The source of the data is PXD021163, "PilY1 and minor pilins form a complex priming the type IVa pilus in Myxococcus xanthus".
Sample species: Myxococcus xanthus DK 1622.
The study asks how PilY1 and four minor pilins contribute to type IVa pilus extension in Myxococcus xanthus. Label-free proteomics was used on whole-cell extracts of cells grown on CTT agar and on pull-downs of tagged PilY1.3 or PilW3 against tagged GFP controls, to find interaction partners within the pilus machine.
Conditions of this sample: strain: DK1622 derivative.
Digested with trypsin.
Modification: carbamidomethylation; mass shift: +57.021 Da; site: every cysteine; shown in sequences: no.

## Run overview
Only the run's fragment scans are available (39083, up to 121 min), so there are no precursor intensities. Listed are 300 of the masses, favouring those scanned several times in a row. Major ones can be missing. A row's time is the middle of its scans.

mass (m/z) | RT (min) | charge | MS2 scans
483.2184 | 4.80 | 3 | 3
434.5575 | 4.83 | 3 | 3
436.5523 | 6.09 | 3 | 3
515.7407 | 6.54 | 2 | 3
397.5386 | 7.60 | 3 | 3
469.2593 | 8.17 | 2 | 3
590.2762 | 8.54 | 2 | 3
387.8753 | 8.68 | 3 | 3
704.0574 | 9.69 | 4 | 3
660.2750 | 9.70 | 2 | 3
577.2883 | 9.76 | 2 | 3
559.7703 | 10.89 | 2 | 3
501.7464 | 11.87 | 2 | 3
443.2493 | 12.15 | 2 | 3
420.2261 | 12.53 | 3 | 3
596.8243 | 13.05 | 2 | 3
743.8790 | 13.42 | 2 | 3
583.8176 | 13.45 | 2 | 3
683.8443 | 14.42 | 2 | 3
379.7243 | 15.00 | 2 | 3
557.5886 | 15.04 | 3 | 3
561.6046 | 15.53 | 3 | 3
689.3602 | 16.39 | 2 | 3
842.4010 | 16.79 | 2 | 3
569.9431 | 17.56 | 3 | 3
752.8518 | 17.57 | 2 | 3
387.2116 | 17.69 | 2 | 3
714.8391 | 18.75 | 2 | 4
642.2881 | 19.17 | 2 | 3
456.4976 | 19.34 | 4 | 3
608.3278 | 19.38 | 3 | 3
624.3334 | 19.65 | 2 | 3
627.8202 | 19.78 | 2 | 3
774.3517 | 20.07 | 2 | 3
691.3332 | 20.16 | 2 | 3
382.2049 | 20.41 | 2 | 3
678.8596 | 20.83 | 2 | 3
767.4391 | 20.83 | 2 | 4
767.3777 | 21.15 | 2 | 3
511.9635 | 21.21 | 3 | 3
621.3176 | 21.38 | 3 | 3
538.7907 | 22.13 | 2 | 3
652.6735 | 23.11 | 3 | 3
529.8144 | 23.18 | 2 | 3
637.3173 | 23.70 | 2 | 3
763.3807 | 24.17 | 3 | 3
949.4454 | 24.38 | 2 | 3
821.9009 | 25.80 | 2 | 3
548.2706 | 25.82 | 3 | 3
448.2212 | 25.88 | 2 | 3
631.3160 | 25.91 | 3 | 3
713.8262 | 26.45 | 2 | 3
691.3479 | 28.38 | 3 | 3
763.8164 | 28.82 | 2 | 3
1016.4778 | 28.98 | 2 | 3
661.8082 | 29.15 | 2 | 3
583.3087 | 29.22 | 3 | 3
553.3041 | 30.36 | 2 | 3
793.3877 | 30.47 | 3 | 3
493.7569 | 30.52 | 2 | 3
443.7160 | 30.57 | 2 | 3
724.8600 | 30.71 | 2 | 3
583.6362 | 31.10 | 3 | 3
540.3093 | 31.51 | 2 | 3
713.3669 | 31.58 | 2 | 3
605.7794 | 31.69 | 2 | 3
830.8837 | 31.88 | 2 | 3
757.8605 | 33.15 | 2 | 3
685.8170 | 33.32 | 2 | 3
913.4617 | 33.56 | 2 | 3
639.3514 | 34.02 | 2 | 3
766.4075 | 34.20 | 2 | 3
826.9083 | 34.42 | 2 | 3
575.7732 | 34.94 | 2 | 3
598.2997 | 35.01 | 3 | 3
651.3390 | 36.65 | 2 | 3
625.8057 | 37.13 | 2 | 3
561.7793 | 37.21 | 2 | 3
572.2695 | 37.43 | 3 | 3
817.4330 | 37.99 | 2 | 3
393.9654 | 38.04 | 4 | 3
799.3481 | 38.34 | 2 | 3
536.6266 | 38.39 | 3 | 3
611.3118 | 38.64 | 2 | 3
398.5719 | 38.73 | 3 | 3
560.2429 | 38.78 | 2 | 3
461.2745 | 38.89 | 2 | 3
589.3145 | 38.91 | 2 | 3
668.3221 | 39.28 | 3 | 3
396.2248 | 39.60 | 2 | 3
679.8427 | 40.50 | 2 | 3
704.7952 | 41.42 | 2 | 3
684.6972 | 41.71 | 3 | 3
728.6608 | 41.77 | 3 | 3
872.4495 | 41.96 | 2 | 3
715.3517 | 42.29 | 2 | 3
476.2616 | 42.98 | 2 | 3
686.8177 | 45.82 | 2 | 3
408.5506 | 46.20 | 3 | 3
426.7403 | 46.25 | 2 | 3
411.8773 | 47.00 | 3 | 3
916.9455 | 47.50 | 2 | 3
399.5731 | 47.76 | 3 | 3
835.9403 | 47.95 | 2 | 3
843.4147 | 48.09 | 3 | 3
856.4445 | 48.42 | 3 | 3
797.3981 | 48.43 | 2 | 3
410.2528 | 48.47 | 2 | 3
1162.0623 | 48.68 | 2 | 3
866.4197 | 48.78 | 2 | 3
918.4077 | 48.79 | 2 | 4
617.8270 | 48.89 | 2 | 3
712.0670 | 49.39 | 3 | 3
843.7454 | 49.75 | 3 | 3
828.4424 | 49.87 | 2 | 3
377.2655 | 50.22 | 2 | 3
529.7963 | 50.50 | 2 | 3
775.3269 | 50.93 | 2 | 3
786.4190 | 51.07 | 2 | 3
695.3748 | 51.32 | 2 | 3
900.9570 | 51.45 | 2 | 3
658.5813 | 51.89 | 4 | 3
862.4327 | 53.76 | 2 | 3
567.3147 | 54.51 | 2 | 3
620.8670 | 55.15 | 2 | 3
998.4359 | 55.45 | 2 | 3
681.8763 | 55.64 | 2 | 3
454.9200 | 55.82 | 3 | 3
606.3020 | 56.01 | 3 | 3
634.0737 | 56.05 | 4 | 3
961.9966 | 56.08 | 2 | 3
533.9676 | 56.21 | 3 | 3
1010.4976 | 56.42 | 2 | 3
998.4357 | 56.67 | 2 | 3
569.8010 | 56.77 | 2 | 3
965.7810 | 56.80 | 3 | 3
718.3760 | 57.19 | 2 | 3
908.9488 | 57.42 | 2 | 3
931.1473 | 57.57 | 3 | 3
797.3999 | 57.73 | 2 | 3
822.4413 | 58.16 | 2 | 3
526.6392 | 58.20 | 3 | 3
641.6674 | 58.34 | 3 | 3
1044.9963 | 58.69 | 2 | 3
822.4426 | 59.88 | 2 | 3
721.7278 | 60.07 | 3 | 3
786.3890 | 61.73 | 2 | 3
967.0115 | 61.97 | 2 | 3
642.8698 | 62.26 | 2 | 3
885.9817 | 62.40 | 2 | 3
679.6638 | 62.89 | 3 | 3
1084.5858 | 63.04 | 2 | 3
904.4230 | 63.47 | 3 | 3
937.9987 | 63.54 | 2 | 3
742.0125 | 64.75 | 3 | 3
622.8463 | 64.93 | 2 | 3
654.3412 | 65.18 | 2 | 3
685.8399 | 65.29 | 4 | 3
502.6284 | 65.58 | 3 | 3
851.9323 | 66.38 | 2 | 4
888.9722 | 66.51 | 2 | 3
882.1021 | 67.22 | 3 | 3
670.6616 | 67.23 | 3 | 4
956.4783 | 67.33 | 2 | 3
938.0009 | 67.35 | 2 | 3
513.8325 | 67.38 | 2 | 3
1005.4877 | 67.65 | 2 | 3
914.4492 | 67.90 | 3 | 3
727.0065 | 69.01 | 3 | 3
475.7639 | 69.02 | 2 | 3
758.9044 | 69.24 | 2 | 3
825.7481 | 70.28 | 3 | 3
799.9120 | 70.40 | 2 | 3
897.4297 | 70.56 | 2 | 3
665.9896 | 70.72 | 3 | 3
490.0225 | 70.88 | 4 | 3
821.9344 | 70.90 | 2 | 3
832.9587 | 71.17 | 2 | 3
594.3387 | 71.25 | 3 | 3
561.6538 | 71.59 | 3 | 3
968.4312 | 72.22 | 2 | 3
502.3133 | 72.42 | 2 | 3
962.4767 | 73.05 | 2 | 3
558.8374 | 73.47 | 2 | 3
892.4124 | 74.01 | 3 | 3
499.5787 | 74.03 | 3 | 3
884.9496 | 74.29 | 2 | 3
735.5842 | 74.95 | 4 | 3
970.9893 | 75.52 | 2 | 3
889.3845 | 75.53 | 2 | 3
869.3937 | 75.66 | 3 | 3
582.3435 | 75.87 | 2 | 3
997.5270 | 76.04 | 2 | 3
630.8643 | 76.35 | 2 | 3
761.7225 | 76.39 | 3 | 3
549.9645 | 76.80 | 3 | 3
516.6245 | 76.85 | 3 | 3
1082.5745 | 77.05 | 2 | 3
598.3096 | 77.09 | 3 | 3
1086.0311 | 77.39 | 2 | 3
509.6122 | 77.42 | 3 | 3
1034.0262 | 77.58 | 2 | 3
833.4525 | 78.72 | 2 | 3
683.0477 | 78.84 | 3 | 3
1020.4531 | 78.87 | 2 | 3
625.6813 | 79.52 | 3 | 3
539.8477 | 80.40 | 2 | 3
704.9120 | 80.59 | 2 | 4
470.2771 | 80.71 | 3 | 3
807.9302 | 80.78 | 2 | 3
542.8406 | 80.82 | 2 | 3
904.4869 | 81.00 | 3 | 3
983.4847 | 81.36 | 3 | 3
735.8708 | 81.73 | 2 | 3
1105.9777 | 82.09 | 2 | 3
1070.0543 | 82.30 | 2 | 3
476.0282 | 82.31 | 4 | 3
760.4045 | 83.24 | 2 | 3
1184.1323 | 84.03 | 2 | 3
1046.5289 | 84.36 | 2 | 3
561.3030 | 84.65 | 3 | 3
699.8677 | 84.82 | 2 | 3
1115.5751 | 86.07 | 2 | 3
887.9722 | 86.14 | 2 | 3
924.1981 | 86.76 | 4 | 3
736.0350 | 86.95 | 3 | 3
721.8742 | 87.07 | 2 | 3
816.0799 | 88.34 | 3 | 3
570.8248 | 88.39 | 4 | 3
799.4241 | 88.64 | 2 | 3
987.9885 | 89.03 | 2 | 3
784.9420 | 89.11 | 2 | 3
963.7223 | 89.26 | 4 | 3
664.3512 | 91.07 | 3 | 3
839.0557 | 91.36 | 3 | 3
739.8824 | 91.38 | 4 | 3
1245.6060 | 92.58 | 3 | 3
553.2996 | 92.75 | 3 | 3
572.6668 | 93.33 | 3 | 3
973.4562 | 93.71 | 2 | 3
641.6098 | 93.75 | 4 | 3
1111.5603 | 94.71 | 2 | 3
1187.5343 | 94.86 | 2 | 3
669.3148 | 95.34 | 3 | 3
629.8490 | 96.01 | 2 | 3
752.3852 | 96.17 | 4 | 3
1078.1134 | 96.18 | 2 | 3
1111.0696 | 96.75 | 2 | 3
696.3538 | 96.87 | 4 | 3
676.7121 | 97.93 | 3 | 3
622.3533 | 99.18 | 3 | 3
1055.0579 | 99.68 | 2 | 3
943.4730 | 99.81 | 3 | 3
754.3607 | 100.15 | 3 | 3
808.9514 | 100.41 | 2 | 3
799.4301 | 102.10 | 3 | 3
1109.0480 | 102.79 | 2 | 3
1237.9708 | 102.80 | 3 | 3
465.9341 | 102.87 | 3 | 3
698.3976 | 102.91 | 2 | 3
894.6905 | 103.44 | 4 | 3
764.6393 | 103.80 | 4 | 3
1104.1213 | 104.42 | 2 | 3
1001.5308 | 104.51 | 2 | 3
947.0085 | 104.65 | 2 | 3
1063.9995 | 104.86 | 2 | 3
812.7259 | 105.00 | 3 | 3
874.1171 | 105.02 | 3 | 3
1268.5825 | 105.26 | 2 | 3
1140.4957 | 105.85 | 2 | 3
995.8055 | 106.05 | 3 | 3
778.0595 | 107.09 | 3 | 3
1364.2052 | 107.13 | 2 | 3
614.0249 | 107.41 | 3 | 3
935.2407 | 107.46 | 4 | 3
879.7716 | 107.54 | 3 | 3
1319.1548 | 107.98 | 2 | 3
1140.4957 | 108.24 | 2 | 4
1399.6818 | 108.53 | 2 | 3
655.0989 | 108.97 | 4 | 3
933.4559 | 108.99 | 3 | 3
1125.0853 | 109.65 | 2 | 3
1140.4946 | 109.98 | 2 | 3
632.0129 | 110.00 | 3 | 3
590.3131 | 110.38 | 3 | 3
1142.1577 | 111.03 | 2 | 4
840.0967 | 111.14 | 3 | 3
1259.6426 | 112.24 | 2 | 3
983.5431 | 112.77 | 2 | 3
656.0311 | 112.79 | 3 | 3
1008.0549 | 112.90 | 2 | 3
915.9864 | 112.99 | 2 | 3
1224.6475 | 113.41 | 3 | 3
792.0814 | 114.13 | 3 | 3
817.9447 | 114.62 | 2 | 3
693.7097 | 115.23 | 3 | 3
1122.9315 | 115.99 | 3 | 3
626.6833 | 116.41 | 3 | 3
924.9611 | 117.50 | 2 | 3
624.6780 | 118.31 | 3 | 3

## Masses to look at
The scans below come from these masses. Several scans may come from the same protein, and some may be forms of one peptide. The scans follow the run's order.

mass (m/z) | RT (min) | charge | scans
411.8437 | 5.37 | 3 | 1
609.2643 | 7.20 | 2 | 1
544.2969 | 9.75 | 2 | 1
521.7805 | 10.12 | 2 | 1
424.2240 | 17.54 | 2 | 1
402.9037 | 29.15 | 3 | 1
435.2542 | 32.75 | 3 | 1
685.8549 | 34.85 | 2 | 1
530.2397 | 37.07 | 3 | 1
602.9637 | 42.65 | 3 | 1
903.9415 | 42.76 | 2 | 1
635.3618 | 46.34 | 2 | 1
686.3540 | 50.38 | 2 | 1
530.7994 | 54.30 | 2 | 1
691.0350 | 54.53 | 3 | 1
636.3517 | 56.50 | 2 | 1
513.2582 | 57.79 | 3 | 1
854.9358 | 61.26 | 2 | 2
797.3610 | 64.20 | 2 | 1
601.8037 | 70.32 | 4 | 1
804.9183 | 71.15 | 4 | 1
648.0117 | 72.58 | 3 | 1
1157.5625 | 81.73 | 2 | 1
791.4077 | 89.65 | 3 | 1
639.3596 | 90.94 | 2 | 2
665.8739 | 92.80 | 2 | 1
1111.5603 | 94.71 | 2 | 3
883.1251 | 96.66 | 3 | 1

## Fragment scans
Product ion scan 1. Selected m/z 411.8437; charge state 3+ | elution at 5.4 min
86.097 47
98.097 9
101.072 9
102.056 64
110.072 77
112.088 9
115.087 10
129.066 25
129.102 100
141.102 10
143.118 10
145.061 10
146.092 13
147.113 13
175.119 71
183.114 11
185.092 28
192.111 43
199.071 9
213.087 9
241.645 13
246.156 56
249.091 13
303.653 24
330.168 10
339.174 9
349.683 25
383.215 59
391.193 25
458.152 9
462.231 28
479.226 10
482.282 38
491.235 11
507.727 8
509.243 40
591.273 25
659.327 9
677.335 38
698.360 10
Peaks accounted for: 175.12 -> y1 | 246.16 -> y2 | 383.22 -> y3 | 192.11 -> y3²⁺ | 482.28 -> y4 | 241.65 -> y4²⁺ | 698.36 -> y6 | 349.68 -> y6²⁺ | 479.23 -> y9²⁺ | 213.09 -> b2-CH4SO | 249.09 -> a2 | 145.06 -> int. SG | 102.06 -> imm E | 110.07 -> imm H | 112.09 -> imm R-NH3
Best match: M(+15.99)ESGDSEVHAR, probability 99%

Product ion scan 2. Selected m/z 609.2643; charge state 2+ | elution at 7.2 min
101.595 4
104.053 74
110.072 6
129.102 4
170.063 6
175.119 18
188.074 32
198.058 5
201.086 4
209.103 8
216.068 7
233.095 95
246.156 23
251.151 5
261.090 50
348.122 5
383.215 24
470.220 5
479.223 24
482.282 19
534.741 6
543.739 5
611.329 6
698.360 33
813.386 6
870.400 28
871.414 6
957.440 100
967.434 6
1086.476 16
Relative to scan 1, the neutral mass is about 16.00 Da lighter. Shared peaks include scan 1's y1, y2, y3, y4, y6 and y9²⁺.
Peaks accounted for: 175.12 -> y1 | 246.16 -> y2 | 383.22 -> y3 | 482.28 -> y4 | 611.33 -> y5 | 698.36 -> y6 | 813.39 -> y7 | 870.40 -> y8 | 957.44 -> y9 | 479.22 -> y9²⁺ | 1086.48 -> y10 | 543.74 -> y10²⁺ | 261.09 -> b2 | 348.12 -> b3 | 470.22 -> y9-H2O²⁺ | 534.74 -> y10-H2O²⁺ | 233.10 -> a2 | 209.10 -> int. HA | 104.05 -> imm M | 110.07 -> imm H
Best match: MESGDSEVHAR, probability 99%

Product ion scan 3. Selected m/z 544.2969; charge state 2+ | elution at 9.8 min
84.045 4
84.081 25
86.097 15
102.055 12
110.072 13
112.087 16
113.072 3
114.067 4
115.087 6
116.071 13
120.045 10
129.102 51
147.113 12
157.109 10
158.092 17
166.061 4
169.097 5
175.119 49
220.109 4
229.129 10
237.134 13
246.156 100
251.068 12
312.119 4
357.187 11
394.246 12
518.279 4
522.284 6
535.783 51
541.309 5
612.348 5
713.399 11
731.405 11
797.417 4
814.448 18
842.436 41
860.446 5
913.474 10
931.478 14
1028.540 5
Peaks accounted for: 175.12 -> y1 | 246.16 -> y2 | 731.41 -> y7 | 860.45 -> y8 | 931.48 -> y9 | 357.19 -> b3 | 541.31 -> b5 | 612.35 -> b6 | 713.40 -> b7 | 842.44 -> b8 | 913.47 -> b9 | 157.11 -> y1-H2O | 158.09 -> y1-NH3 | 229.13 -> y2-NH3 | 535.78 -> precursor-NH3²⁺ | 84.05 -> imm E-H2O | 86.10 -> imm L/I | 102.06 -> imm E | 112.09 -> imm R-NH3
Best match: RAEAIATEAR, probability 99%

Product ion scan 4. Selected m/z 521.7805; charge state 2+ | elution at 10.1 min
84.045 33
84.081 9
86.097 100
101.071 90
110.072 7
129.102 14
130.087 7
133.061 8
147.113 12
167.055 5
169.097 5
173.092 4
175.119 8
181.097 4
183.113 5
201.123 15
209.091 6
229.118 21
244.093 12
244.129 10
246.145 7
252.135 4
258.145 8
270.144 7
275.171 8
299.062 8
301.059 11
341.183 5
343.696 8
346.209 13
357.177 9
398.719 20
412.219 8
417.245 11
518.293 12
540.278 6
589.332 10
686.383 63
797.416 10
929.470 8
Peaks accounted for: 147.11 -> y1 | 275.17 -> y2 | 346.21 -> y3 | 417.25 -> y4 | 518.29 -> y5 | 589.33 -> y6 | 686.38 -> y7 | 343.70 -> y7²⁺ | 929.47 -> y9 | 229.12 -> b2 | 357.18 -> b3 | 129.10 -> y1-H2O | 130.09 -> y1-NH3 | 258.15 -> y2-NH3 | 797.42 -> y8-NH3 | 398.72 -> y8-H2O²⁺ | 201.12 -> a2 | 169.10 -> int. PA | 173.09 -> int. AT | 244.09 -> int. DQ | 244.13 -> int. ATA | 252.14 -> int. PAT-H2O | 270.14 -> int. PAT | 341.18 -> int. PATA | 412.22 -> int. PATAA | 540.28 -> int. PATAAQ | 84.05 -> imm Q-NH3 | 84.08 -> imm K-NH3 | 86.10 -> imm L/I | 101.07 -> imm Q
Best match: IDQPATAAQK, probability 99%

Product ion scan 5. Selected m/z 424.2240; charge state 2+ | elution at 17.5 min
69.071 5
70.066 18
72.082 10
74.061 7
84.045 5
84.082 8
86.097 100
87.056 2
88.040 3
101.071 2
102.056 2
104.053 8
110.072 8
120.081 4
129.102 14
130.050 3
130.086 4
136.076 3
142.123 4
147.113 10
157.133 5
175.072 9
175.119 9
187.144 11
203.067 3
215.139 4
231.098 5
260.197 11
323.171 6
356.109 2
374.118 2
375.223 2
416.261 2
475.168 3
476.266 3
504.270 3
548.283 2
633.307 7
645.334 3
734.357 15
Peaks accounted for: 147.11 -> y1 | 260.20 -> y2 | 375.22 -> y3 | 504.27 -> y4 | 633.31 -> y5 | 734.36 -> y6 | 215.14 -> b2 | 129.10 -> y1-H2O | 130.09 -> y1-NH3 | 187.14 -> a2 | 231.10 -> int. TE | 356.11 -> int. EED-H2O | 374.12 -> int. EED | 475.17 -> int. TEED | 74.06 -> imm T | 84.05 -> imm E-H2O | 84.08 -> imm K-NH3 | 86.10 -> imm L/I | 88.04 -> imm D | 102.06 -> imm E
Best match: ITEEDLK, probability 99%

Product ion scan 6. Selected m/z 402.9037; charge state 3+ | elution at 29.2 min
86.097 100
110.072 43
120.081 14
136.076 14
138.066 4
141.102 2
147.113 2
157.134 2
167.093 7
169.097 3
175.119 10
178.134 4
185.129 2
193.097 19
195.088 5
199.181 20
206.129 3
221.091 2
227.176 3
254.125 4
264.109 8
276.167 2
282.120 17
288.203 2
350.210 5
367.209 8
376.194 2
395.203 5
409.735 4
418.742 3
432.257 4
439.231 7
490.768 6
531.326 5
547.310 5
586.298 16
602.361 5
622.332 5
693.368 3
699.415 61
Peaks accounted for: 175.12 -> y1 | 288.20 -> y2 | 432.26 -> y4 | 531.33 -> y5 | 602.36 -> y6 | 699.42 -> y7 | 350.21 -> y7²⁺ | 418.74 -> y8²⁺ | 490.77 -> y10²⁺ | 547.31 -> y11²⁺ | 227.18 -> b2 | 409.74 -> y8-H2O²⁺ | 199.18 -> a2 | 141.10 -> int. PA-CO | 167.09 -> int. GH-CO | 169.10 -> int. PA | 195.09 -> int. GH | 264.11 -> int. SGH-H2O | 282.12 -> int. SGH | 395.20 -> int. LSGH | 86.10 -> imm L/I | 110.07 -> imm H
Best match: ILSGHPAVGSIR, probability 99%

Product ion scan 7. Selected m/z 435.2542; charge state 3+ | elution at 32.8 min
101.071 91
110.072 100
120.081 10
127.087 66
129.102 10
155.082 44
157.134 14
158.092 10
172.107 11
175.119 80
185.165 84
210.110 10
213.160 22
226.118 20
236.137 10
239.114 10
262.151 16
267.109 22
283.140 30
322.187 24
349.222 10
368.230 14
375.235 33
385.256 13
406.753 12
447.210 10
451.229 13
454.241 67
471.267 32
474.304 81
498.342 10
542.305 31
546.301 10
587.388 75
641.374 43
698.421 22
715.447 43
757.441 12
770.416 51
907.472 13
Peaks accounted for: 175.12 -> y1 | 471.27 -> y4 | 236.14 -> y4²⁺ | 542.31 -> y5 | 641.37 -> y6 | 770.42 -> y7 | 907.47 -> y8 | 454.24 -> y8²⁺ | 546.30 -> y10²⁺ | 213.16 -> b2 | 158.09 -> y1-NH3 | 185.17 -> a2 | 226.12 -> int. PQ | 239.11 -> int. HE-CO | 267.11 -> int. HE | 322.19 -> int. AIH | 451.23 -> int. AIHE | 101.07 -> imm Q | 110.07 -> imm H
Best match: LVAIHEVAPQAR, probability 99%

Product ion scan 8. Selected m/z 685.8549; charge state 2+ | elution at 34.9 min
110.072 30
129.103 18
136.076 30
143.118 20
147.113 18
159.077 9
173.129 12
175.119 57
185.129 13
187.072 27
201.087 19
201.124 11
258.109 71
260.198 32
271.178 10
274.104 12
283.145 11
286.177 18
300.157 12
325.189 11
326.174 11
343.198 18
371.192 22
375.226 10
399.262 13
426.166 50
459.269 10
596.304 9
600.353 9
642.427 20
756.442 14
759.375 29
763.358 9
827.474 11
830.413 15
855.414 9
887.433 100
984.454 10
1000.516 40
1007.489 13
Peaks accounted for: 175.12 -> y1 | 459.27 -> y4 | 759.38 -> y7 | 830.41 -> y8 | 887.43 -> y9 | 1000.52 -> y10 | 187.07 -> b2 | 258.11 -> b3 | 371.19 -> b4 | 159.08 -> a2 | 343.20 -> a4 | 185.13 -> int. AL | 300.16 -> int. N(+0.98)AL
Best match: AN(+0.98)ALLGAGNEGVQR, probability 98%

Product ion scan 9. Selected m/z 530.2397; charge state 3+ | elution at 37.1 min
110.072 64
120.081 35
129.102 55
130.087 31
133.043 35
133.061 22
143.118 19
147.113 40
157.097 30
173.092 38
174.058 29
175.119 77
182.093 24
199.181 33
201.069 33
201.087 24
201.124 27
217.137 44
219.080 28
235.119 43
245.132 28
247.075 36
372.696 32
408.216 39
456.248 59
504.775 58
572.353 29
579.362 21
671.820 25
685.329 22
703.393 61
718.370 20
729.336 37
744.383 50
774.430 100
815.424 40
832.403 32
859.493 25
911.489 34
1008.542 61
Peaks accounted for: 175.12 -> y1 | 572.35 -> y5 | 703.39 -> y6 | 774.43 -> y7 | 911.49 -> y8 | 456.25 -> y8²⁺ | 1008.54 -> y9 | 504.78 -> y9²⁺ | 671.82 -> y12²⁺ | 729.34 -> y13²⁺ | 247.08 -> b2 | 219.08 -> a2 | 235.12 -> int. PH | 110.07 -> imm H | 133.04 -> imm C(cam)
Best match: MDCSSPHAMANLVR, probability 99%

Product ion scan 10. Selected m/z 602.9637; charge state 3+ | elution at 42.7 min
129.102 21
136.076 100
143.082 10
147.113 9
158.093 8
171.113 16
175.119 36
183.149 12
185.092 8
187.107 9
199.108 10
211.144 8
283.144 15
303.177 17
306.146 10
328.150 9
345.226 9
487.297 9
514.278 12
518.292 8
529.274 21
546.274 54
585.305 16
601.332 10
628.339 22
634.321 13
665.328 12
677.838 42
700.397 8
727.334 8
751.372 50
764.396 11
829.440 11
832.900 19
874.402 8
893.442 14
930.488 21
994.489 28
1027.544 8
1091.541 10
Peaks accounted for: 175.12 -> y1 | 303.18 -> y2 | 529.27 -> y4 | 628.34 -> y5 | 634.32 -> y11²⁺ | 677.84 -> y12²⁺ | 751.37 -> y13²⁺ | 832.90 -> y14²⁺ | 143.08 -> b2 | 306.15 -> b3 | 158.09 -> y1-NH3 | 136.08 -> imm Y
Best match: AAYFSGRPDVDVPEQR, probability 99%

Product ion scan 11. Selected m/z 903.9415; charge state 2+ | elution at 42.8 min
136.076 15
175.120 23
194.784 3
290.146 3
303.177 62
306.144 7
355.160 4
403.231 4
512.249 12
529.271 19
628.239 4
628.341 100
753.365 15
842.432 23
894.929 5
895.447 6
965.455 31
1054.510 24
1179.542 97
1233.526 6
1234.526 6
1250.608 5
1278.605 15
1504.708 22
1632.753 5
The same neutral mass as scan 10, in a different charge state and at about the same time. Recurring here: that scan's b3, y1, y2, y4 and y5.
Peaks accounted for: 175.12 -> y1 | 303.18 -> y2 | 529.27 -> y4 | 628.34 -> y5 | 842.43 -> y7 | 1054.51 -> y9 | 306.14 -> b3 | 753.37 -> b7 | 965.46 -> b9 | 1179.54 -> b11 | 1278.61 -> b12 | 1504.71 -> b14 | 1632.75 -> b15 | 512.25 -> y4-NH3 | 1250.61 -> y11-NH3 | 894.93 -> precursor-H2O²⁺ | 355.16 -> int. PEQ | 136.08 -> imm Y
Best match: AAYFSGRPDVDVPEQR, probability 90%

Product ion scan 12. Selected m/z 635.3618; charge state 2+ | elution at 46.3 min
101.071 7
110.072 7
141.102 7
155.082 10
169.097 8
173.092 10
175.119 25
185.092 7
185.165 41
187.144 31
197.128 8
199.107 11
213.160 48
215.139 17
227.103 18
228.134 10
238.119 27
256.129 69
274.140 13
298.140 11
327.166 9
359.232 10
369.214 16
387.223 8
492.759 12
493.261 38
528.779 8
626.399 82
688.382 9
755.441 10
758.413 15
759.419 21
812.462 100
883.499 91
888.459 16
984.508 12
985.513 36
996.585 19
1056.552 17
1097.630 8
Peaks accounted for: 175.12 -> y1 | 626.40 -> y5 | 755.44 -> y6 | 812.46 -> y7 | 883.50 -> y8 | 996.59 -> y9 | 1097.63 -> y10 | 173.09 -> b2 | 274.14 -> b3 | 387.22 -> b4 | 155.08 -> b2-H2O | 256.13 -> b3-H2O | 369.21 -> b4-H2O | 359.23 -> a4 | 187.14 -> int. TL-CO | 197.13 -> int. TL-H2O | 199.11 -> int. EP-CO | 215.14 -> int. TL | 227.10 -> int. EP | 101.07 -> imm Q
Best match: ATTLAGEPILQR, probability 99%

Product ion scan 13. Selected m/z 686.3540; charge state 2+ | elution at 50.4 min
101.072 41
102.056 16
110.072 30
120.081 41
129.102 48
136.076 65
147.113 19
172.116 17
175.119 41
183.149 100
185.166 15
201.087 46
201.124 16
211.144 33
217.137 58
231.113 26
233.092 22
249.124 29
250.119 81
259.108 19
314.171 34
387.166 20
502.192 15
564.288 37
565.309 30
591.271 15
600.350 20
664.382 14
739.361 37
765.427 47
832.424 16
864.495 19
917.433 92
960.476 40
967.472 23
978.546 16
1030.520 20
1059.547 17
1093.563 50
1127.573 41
Peaks accounted for: 175.12 -> y1 | 600.35 -> y5 | 917.43 -> y8 | 1030.52 -> y9 | 1127.57 -> y10 | 564.29 -> y10²⁺ | 217.14 -> a2
Best match: MIPISDDNPTLR, probability 90%

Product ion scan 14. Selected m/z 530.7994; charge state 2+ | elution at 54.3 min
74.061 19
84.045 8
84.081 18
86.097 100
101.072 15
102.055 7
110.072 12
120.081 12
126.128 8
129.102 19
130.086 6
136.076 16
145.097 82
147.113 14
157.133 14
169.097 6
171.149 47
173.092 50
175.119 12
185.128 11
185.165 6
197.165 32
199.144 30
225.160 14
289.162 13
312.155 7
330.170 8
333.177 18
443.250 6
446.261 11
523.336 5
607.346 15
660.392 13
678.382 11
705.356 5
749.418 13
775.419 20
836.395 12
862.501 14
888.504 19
Peaks accounted for: 147.11 -> y1 | 333.18 -> y3 | 446.26 -> y4 | 660.39 -> y6 | 775.42 -> y7 | 888.50 -> y8 | 173.09 -> b2 | 129.10 -> y1-H2O | 130.09 -> y1-NH3 | 74.06 -> a1 | 145.10 -> a2 | 157.13 -> int. AL-CO | 185.13 -> int. AL | 443.25 -> int. LDTL | 84.05 -> imm E-H2O | 84.08 -> imm K-NH3 | 86.10 -> imm L/I | 102.06 -> imm E
Best match: TALDTLIGEK, probability 99%

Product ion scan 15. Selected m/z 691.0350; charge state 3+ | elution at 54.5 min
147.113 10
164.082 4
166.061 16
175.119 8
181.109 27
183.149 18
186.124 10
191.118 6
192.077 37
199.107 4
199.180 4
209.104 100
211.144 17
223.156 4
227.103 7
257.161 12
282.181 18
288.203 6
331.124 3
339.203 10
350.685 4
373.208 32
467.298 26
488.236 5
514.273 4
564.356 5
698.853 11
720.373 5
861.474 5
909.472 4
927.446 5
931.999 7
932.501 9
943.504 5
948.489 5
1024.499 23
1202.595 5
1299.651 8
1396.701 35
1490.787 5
Peaks accounted for: 147.11 -> y1 | 373.21 -> y3 | 488.24 -> y4 | 861.47 -> y7 | 1202.60 -> y10 | 1299.65 -> y11 | 1396.70 -> y12 | 698.85 -> y12²⁺ | 932.00 -> y17²⁺ | 209.10 -> b2 | 181.11 -> a2 | 183.15 -> int. PL-CO | 186.12 -> int. GK | 199.11 -> int. PE-CO | 211.14 -> int. PL | 227.10 -> int. PE | 257.16 -> int. AGK | 282.18 -> int. PLA | 339.20 -> int. PLAG | 467.30 -> int. PLAGK | 932.50 -> y17²⁺ isotope
Best match: AHPLAGKPPPEDFLIDPEK, probability 90%

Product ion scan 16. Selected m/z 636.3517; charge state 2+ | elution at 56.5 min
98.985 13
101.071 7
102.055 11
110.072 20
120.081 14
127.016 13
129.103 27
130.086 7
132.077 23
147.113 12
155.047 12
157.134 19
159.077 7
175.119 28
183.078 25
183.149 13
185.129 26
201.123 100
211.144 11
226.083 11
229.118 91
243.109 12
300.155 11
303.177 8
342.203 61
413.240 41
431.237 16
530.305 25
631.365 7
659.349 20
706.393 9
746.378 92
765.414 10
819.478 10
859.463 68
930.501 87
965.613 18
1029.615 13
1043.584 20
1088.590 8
Peaks accounted for: 175.12 -> y1 | 303.18 -> y2 | 431.24 -> y3 | 530.31 -> y4 | 659.35 -> y5 | 746.38 -> y6 | 859.46 -> y7 | 930.50 -> y8 | 1043.58 -> y9 | 229.12 -> b2 | 342.20 -> b3 | 413.24 -> b4 | 201.12 -> a2 | 157.13 -> int. IA-CO | 185.13 -> int. IA | 101.07 -> imm Q | 102.06 -> imm E
Best match: DIIALSEVQQR, probability 99%

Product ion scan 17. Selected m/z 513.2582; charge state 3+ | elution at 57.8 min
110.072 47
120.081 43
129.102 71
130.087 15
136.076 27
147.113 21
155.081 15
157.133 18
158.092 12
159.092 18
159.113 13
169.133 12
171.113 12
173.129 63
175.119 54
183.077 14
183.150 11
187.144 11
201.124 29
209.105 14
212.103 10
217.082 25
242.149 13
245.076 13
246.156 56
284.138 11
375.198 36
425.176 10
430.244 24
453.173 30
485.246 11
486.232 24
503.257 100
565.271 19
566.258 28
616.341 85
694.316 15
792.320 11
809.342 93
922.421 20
Peaks accounted for: 175.12 -> y1 | 246.16 -> y2 | 375.20 -> y3 | 503.26 -> y4 | 616.34 -> y5 | 245.08 -> b2 | 453.17 -> b4 | 566.26 -> b5 | 694.32 -> b6 | 809.34 -> b7 | 922.42 -> b8 | 158.09 -> y1-NH3 | 485.25 -> y4-H2O | 486.23 -> y4-NH3 | 792.32 -> b7-NH3 | 217.08 -> a2 | 425.18 -> a4 | 209.11 -> int. AH | 242.15 -> int. LQ | 110.07 -> imm H
Best match: DEAHLQDILQEAR, probability 99%

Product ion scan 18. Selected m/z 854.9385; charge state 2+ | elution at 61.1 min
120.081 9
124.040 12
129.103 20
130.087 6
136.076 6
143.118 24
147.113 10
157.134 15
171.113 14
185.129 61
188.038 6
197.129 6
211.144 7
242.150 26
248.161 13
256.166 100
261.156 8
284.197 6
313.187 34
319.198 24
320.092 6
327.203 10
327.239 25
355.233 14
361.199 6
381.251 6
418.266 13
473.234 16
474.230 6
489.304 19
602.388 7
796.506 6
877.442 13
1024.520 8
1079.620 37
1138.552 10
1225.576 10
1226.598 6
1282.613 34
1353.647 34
Peaks accounted for: 147.11 -> y1 | 248.16 -> y2 | 319.20 -> y3 | 418.27 -> y4 | 489.30 -> y5 | 602.39 -> y6 | 877.44 -> y8 | 1024.52 -> y9 | 1138.55 -> y10 | 1225.58 -> y11 | 1282.61 -> y12 | 1353.65 -> y13 | 185.13 -> b2 | 256.17 -> b3 | 355.23 -> b4 | 129.10 -> y1-H2O | 130.09 -> y1-NH3 | 157.13 -> a2 | 327.24 -> a4 | 143.12 -> int. AV-CO | 171.11 -> int. AV | 242.15 -> int. AAV | 284.20 -> int. IAV | 313.19 -> int. AAVA | 120.08 -> imm F
Best match: IAAVAGSNFCDIAVATK isolated at M+1, probability 99%

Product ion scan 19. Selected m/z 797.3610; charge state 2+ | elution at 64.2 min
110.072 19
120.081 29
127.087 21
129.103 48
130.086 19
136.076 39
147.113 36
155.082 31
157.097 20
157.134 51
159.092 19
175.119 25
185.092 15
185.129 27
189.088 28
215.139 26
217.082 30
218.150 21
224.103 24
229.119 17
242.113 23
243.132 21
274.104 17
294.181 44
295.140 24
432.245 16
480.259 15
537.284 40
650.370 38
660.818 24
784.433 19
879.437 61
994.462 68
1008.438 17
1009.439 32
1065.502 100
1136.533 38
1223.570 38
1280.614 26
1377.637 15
Peaks accounted for: 147.11 -> y1 | 294.18 -> y2 | 480.26 -> y3 | 537.28 -> y4 | 650.37 -> y5 | 879.44 -> y8 | 994.46 -> y9 | 1065.50 -> y10 | 1136.53 -> y11 | 1223.57 -> y12 | 660.82 -> y13²⁺ | 1377.64 -> y14 | 217.08 -> b2 | 274.10 -> b3 | 129.10 -> y1-H2O | 130.09 -> y1-NH3 | 189.09 -> a2 | 127.09 -> int. GP-CO | 155.08 -> int. GP | 157.10 -> int. PS-CO | 185.09 -> int. PS | 224.10 -> int. GPS-H2O | 229.12 -> int. DL | 242.11 -> int. GPS | 120.08 -> imm F | 159.09 -> imm W
Best match: SEGPSAADGGDLGWFK, probability 99%

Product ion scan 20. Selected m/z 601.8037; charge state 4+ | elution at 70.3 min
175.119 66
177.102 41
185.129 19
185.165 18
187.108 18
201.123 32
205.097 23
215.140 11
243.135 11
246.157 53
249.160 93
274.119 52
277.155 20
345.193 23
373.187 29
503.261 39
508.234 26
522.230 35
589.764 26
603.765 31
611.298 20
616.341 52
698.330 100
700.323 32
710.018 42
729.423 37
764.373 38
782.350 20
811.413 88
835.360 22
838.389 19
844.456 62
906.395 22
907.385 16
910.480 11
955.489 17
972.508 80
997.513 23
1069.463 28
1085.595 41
Against scan 17, the neutral mass is about 866.43 Da heavier. The peaks in common include scan 17's y1, y2, y4 and y5.
Peaks accounted for: 175.12 -> y1 | 246.16 -> y2 | 503.26 -> y4 | 616.34 -> y5 | 729.42 -> y6 | 844.46 -> y7 | 972.51 -> y8 | 1085.60 -> y9 | 710.02 -> y18³⁺ | 764.37 -> y19³⁺ | 277.16 -> b2 | 838.39 -> b14²⁺ | 955.49 -> y8-NH3 | 249.16 -> a2
Best match: IYAESFRDEAHLQDILQEAR, probability 99%

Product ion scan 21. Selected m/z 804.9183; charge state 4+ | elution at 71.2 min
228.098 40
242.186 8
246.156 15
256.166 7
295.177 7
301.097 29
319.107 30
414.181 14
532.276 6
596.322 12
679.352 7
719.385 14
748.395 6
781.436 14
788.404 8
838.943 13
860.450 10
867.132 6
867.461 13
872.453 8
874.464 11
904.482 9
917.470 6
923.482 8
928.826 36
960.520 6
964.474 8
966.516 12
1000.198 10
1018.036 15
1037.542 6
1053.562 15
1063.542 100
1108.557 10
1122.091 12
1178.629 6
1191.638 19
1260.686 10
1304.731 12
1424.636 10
Peaks accounted for: nothing assigned
Best match: no peptide assigned

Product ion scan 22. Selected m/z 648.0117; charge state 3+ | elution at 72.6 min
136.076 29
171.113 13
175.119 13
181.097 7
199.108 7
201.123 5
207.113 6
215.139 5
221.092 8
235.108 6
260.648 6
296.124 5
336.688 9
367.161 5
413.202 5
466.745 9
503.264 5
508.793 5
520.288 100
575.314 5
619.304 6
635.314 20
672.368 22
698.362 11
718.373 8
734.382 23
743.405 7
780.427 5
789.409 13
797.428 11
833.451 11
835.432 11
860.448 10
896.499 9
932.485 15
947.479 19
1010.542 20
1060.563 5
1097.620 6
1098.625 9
Peaks accounted for: 175.12 -> y1 | 520.29 -> y4 | 260.65 -> y4²⁺ | 635.31 -> y5 | 734.38 -> y6 | 835.43 -> y7 | 932.49 -> y8 | 466.75 -> y8²⁺ | 221.09 -> b2 | 698.36 -> b6 | 797.43 -> b7 | 896.50 -> b8 | 1010.54 -> b9 | 503.26 -> y4-NH3 | 171.11 -> int. GL | 181.10 -> int. PT-H2O | 199.11 -> int. PT | 201.12 -> int. TV | 413.20 -> int. PTVD | 136.08 -> imm Y
Best match: YGLNLHVVNPTVDPTFR, probability 99%
Likely also present: FSLSAAVDESLR/2 at m/z 647.83, with 235.11 -> b2 | 619.30 -> y5 | 718.37 -> y6 | 789.41 -> y7 | 860.45 -> y8 | 947.48 -> y9 | 1060.56 -> y10

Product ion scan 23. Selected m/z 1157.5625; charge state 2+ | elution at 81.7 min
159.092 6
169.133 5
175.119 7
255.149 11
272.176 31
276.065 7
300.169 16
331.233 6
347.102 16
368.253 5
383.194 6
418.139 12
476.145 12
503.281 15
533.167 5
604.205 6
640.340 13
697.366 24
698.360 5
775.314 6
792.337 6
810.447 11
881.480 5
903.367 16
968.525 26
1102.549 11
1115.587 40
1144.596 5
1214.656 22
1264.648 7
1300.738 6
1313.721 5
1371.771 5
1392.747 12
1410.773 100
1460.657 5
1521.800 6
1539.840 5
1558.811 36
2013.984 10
Peaks accounted for: 331.23 -> y3 | 503.28 -> y5 | 640.34 -> y6 | 697.37 -> y7 | 810.45 -> y8 | 881.48 -> y9 | 968.53 -> y10 | 1115.59 -> y11 | 1214.66 -> y12 | 1313.72 -> y13 | 1410.77 -> y14 | 2013.98 -> y19 | 300.17 -> b2 | 775.31 -> b6 | 903.37 -> b7 | 1392.75 -> y14-H2O | 1521.80 -> y15-NH3 | 272.18 -> a2 | 276.07 -> int. DC | 347.10 -> int. ADC | 418.14 -> int. CEQ | 476.15 -> int. ADCE | 533.17 -> int. DCEQ | 159.09 -> imm W
Best match: WLADCEQPVVFSALGHGDLAK isolated at M+1, probability 85%; alternatively WLADCEQ(+0.98)PVVFSALGHGDLAK, probability 5%

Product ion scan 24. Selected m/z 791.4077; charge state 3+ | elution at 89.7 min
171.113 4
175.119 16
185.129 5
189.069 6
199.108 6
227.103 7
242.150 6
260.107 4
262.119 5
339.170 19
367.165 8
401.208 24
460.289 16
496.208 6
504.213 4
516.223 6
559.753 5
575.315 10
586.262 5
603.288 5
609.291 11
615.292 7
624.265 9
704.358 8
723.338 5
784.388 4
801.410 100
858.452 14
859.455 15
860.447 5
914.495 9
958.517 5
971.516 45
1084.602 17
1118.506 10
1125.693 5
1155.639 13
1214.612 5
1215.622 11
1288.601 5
Peaks accounted for: 175.12 -> y1 | 460.29 -> y4 | 575.32 -> y5 | 704.36 -> y6 | 801.41 -> y7 | 401.21 -> y7²⁺ | 914.50 -> y8 | 971.52 -> y9 | 1084.60 -> y10 | 1155.64 -> y11 | 189.07 -> b2 | 260.11 -> b3 | 516.22 -> b6 | 615.29 -> b7 | 1118.51 -> b11 | 1288.60 -> b13 | 784.39 -> y7-NH3 | 171.11 -> int. AV | 185.13 -> int. AL | 199.11 -> int. PE-CO | 227.10 -> int. PE | 242.15 -> int. ALG | 262.12 -> int. NF
Best match: GMAGQAVQNFNVALGLPEDTALR, probability 99%

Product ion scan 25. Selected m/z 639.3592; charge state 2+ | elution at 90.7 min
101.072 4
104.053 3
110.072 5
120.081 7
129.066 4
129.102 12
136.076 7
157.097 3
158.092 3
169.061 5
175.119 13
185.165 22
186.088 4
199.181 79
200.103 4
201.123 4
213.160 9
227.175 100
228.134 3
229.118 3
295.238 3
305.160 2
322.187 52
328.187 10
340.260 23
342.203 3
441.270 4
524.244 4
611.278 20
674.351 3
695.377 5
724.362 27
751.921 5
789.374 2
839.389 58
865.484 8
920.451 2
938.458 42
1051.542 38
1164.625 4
Peaks accounted for: 175.12 -> y1 | 322.19 -> y2 | 524.24 -> y4 | 611.28 -> y5 | 724.36 -> y6 | 839.39 -> y7 | 938.46 -> y8 | 1051.54 -> y9 | 1164.63 -> y10 | 227.18 -> b2 | 340.26 -> b3 | 158.09 -> y1-NH3 | 305.16 -> y2-NH3 | 920.45 -> y8-H2O | 199.18 -> a2 | 185.17 -> int. LV-CO | 201.12 -> int. LS | 213.16 -> int. LV | 229.12 -> int. DL | 328.19 -> int. LVD | 441.27 -> int. LLVD | 120.08 -> imm F
Best match: LLLVDLSSDFR, probability 99%

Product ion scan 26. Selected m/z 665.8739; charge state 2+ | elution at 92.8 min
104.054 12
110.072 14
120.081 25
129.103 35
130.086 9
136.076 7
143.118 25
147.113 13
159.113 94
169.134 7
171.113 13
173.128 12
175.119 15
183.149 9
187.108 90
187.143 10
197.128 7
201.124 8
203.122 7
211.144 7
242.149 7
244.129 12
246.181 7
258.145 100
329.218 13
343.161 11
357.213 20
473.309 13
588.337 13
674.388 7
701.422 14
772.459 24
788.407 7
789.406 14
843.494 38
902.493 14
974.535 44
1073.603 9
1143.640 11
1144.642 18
Peaks accounted for: 147.11 -> y1 | 246.18 -> y2 | 473.31 -> y4 | 588.34 -> y5 | 701.42 -> y6 | 772.46 -> y7 | 843.49 -> y8 | 974.54 -> y9 | 1073.60 -> y10 | 1144.64 -> y11 | 187.11 -> b2 | 258.15 -> b3 | 357.21 -> b4 | 129.10 -> y1-H2O | 130.09 -> y1-NH3 | 159.11 -> a2 | 329.22 -> a4 | 143.12 -> int. VA-CO | 171.11 -> int. VA | 343.16 -> int. LDN | 104.05 -> imm M
Best match: SVAVMAALDNLVK, probability 99%

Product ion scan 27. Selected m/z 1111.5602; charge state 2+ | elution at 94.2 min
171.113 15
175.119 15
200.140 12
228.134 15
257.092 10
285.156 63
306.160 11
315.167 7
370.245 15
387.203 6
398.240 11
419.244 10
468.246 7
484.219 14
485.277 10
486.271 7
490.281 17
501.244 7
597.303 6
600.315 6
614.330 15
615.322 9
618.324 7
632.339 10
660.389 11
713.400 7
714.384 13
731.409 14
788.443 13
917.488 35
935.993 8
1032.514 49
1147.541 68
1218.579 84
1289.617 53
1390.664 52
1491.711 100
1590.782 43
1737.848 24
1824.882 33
Peaks accounted for: nothing assigned
Best match: not identified
Part of the spectrum fits: GLNISFVTTAANDEQGLALMR/2 at m/z 1111.07, with 171.11 -> b2 | 175.12 -> y1 | 285.16 -> b3 | 306.16 -> y2 | 398.24 -> b4 | 419.24 -> y3 | 490.28 -> y4 | 632.34 -> b6 | 660.39 -> y6 | 731.41 -> b7 | 788.44 -> y7 | 917.49 -> y8 | 1032.51 -> y9

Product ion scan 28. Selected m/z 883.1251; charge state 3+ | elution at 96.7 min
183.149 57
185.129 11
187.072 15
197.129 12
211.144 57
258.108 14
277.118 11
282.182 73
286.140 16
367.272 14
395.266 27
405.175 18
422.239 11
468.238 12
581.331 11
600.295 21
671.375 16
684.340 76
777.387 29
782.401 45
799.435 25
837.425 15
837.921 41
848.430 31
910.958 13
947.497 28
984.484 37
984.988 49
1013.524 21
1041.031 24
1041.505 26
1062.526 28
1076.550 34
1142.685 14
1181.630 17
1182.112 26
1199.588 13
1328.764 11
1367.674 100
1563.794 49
Peaks accounted for: 777.39 -> y7 | 848.43 -> y8 | 947.50 -> y9 | 1062.53 -> y10 | 1199.59 -> y11 | 600.30 -> y11²⁺ | 1367.67 -> y13 | 684.34 -> y13²⁺ | 1563.79 -> y15 | 782.40 -> y15²⁺ | 910.96 -> y17²⁺ | 984.48 -> y18²⁺ | 1041.03 -> y19²⁺ | 1076.55 -> y20²⁺ | 187.07 -> b2 | 286.14 -> b3 | 1181.63 -> b11 | 837.43 -> y16-H2O²⁺ | 837.92 -> y16-NH3²⁺ | 183.15 -> int. PL-CO | 185.13 -> int. LA | 197.13 -> int. VP | 211.14 -> int. PL | 258.11 -> int. EQ | 277.12 -> int. FE | 282.18 -> int. PLA | 395.27 -> int. PLAL | 405.18 -> int. FEQ | 422.24 -> int. QPVP | 671.38 -> int. PLALFE | 984.99 -> y18²⁺ isotope
Best match: ADVPLALFEQPVPAHDVAGMAELTR, probability 99%

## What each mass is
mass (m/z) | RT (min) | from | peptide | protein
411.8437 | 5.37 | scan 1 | M(+15.99)ESGDSEVHAR | Peptidylprolyl cis-trans isomerase (Q1DF35)
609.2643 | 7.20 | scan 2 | MESGDSEVHAR | Peptidylprolyl cis-trans isomerase (Q1DF35)
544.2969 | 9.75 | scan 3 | RAEAIATEAR | Peptidylprolyl cis-trans isomerase (Q1DF35)
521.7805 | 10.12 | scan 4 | IDQPATAAQK | pgm
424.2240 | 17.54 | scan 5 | ITEEDLK | Peptidylprolyl cis-trans isomerase (Q1DF35)
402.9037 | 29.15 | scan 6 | ILSGHPAVGSIR | argC
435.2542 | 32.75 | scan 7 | LVAIHEVAPQAR | Dipeptide epimerase (Q1DFI0)
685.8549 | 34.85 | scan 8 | AN(+0.98)ALLGAGNEGVQR | pgm
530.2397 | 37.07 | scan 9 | MDCSSPHAMANLVR | pgm
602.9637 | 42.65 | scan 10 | AAYFSGRPDVDVPEQR | pgm
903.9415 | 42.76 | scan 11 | AAYFSGRPDVDVPEQR | pgm
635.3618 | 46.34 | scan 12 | ATTLAGEPILQR | pgm
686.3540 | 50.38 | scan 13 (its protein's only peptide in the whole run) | MIPISDDNPTLR | Peptidase, S54 (Rhomboid) family (Q1DEJ4) (rests on one peptide)
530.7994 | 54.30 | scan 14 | TALDTLIGEK | Peptidylprolyl cis-trans isomerase (Q1DF35)
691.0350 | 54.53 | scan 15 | AHPLAGKPPPEDFLIDPEK | pgm
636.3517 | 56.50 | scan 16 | DIIALSEVQQR | Peptidylprolyl cis-trans isomerase (Q1DF35)
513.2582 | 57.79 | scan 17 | DEAHLQDILQEAR | pgm
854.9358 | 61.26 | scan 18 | IAAVAGSNFCDIAVATK isolated at M+1 | argC
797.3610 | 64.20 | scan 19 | SEGPSAADGGDLGWFK | Peptidylprolyl cis-trans isomerase (Q1DF35)
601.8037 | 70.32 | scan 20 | IYAESFRDEAHLQDILQEAR | pgm
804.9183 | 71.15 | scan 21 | not assigned | -
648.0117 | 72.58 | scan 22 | YGLNLHVVNPTVDPTFR | pgm
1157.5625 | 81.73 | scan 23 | WLADCEQPVVFSALGHGDLAK isolated at M+1 | argC
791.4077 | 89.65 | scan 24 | GMAGQAVQNFNVALGLPEDTALR | argC
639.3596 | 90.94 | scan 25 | LLLVDLSSDFR | argC
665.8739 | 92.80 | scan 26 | SVAVMAALDNLVK | argC
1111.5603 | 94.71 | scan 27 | not assigned | -
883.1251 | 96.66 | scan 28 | ADVPLALFEQPVPAHDVAGMAELTR | Dipeptide epimerase (Q1DFI0)

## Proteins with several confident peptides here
- Scans 1, 2, 3, 5, 14, 16 and 19: 6 peptides of Peptidylprolyl cis-trans isomerase (MXAN_0468, Q1DF35). These scans cover residues 38-48, 74-83, 158-164, 173-183, 204-213 and 227-242 of its 325 residues.
- Scans 4, 8, 9, 10, 11, 12, 15, 17, 20 and 22: 9 peptides of Phosphoglucomutase (pgm, Q1D2S8). These scans cover residues 2-20, 23-38, 175-188, 249-265, 277-290, 447-456, 469-480 and 516-535 of its 545 residues.
- Scans 6, 18, 23, 24, 25 and 26: 6 peptides of N-acetyl-gamma-glutamyl-phosphate reductase (argC, Q1D259). These scans cover residues 22-33, 67-87, 105-115, 295-311 and 314-349 of its 355 residues.
- Scans 7 and 28: 2 peptides of Dipeptide epimerase (MXAN_0313, Q1DFI0). These scans cover residues 177-188 and 212-236 of its 358 residues.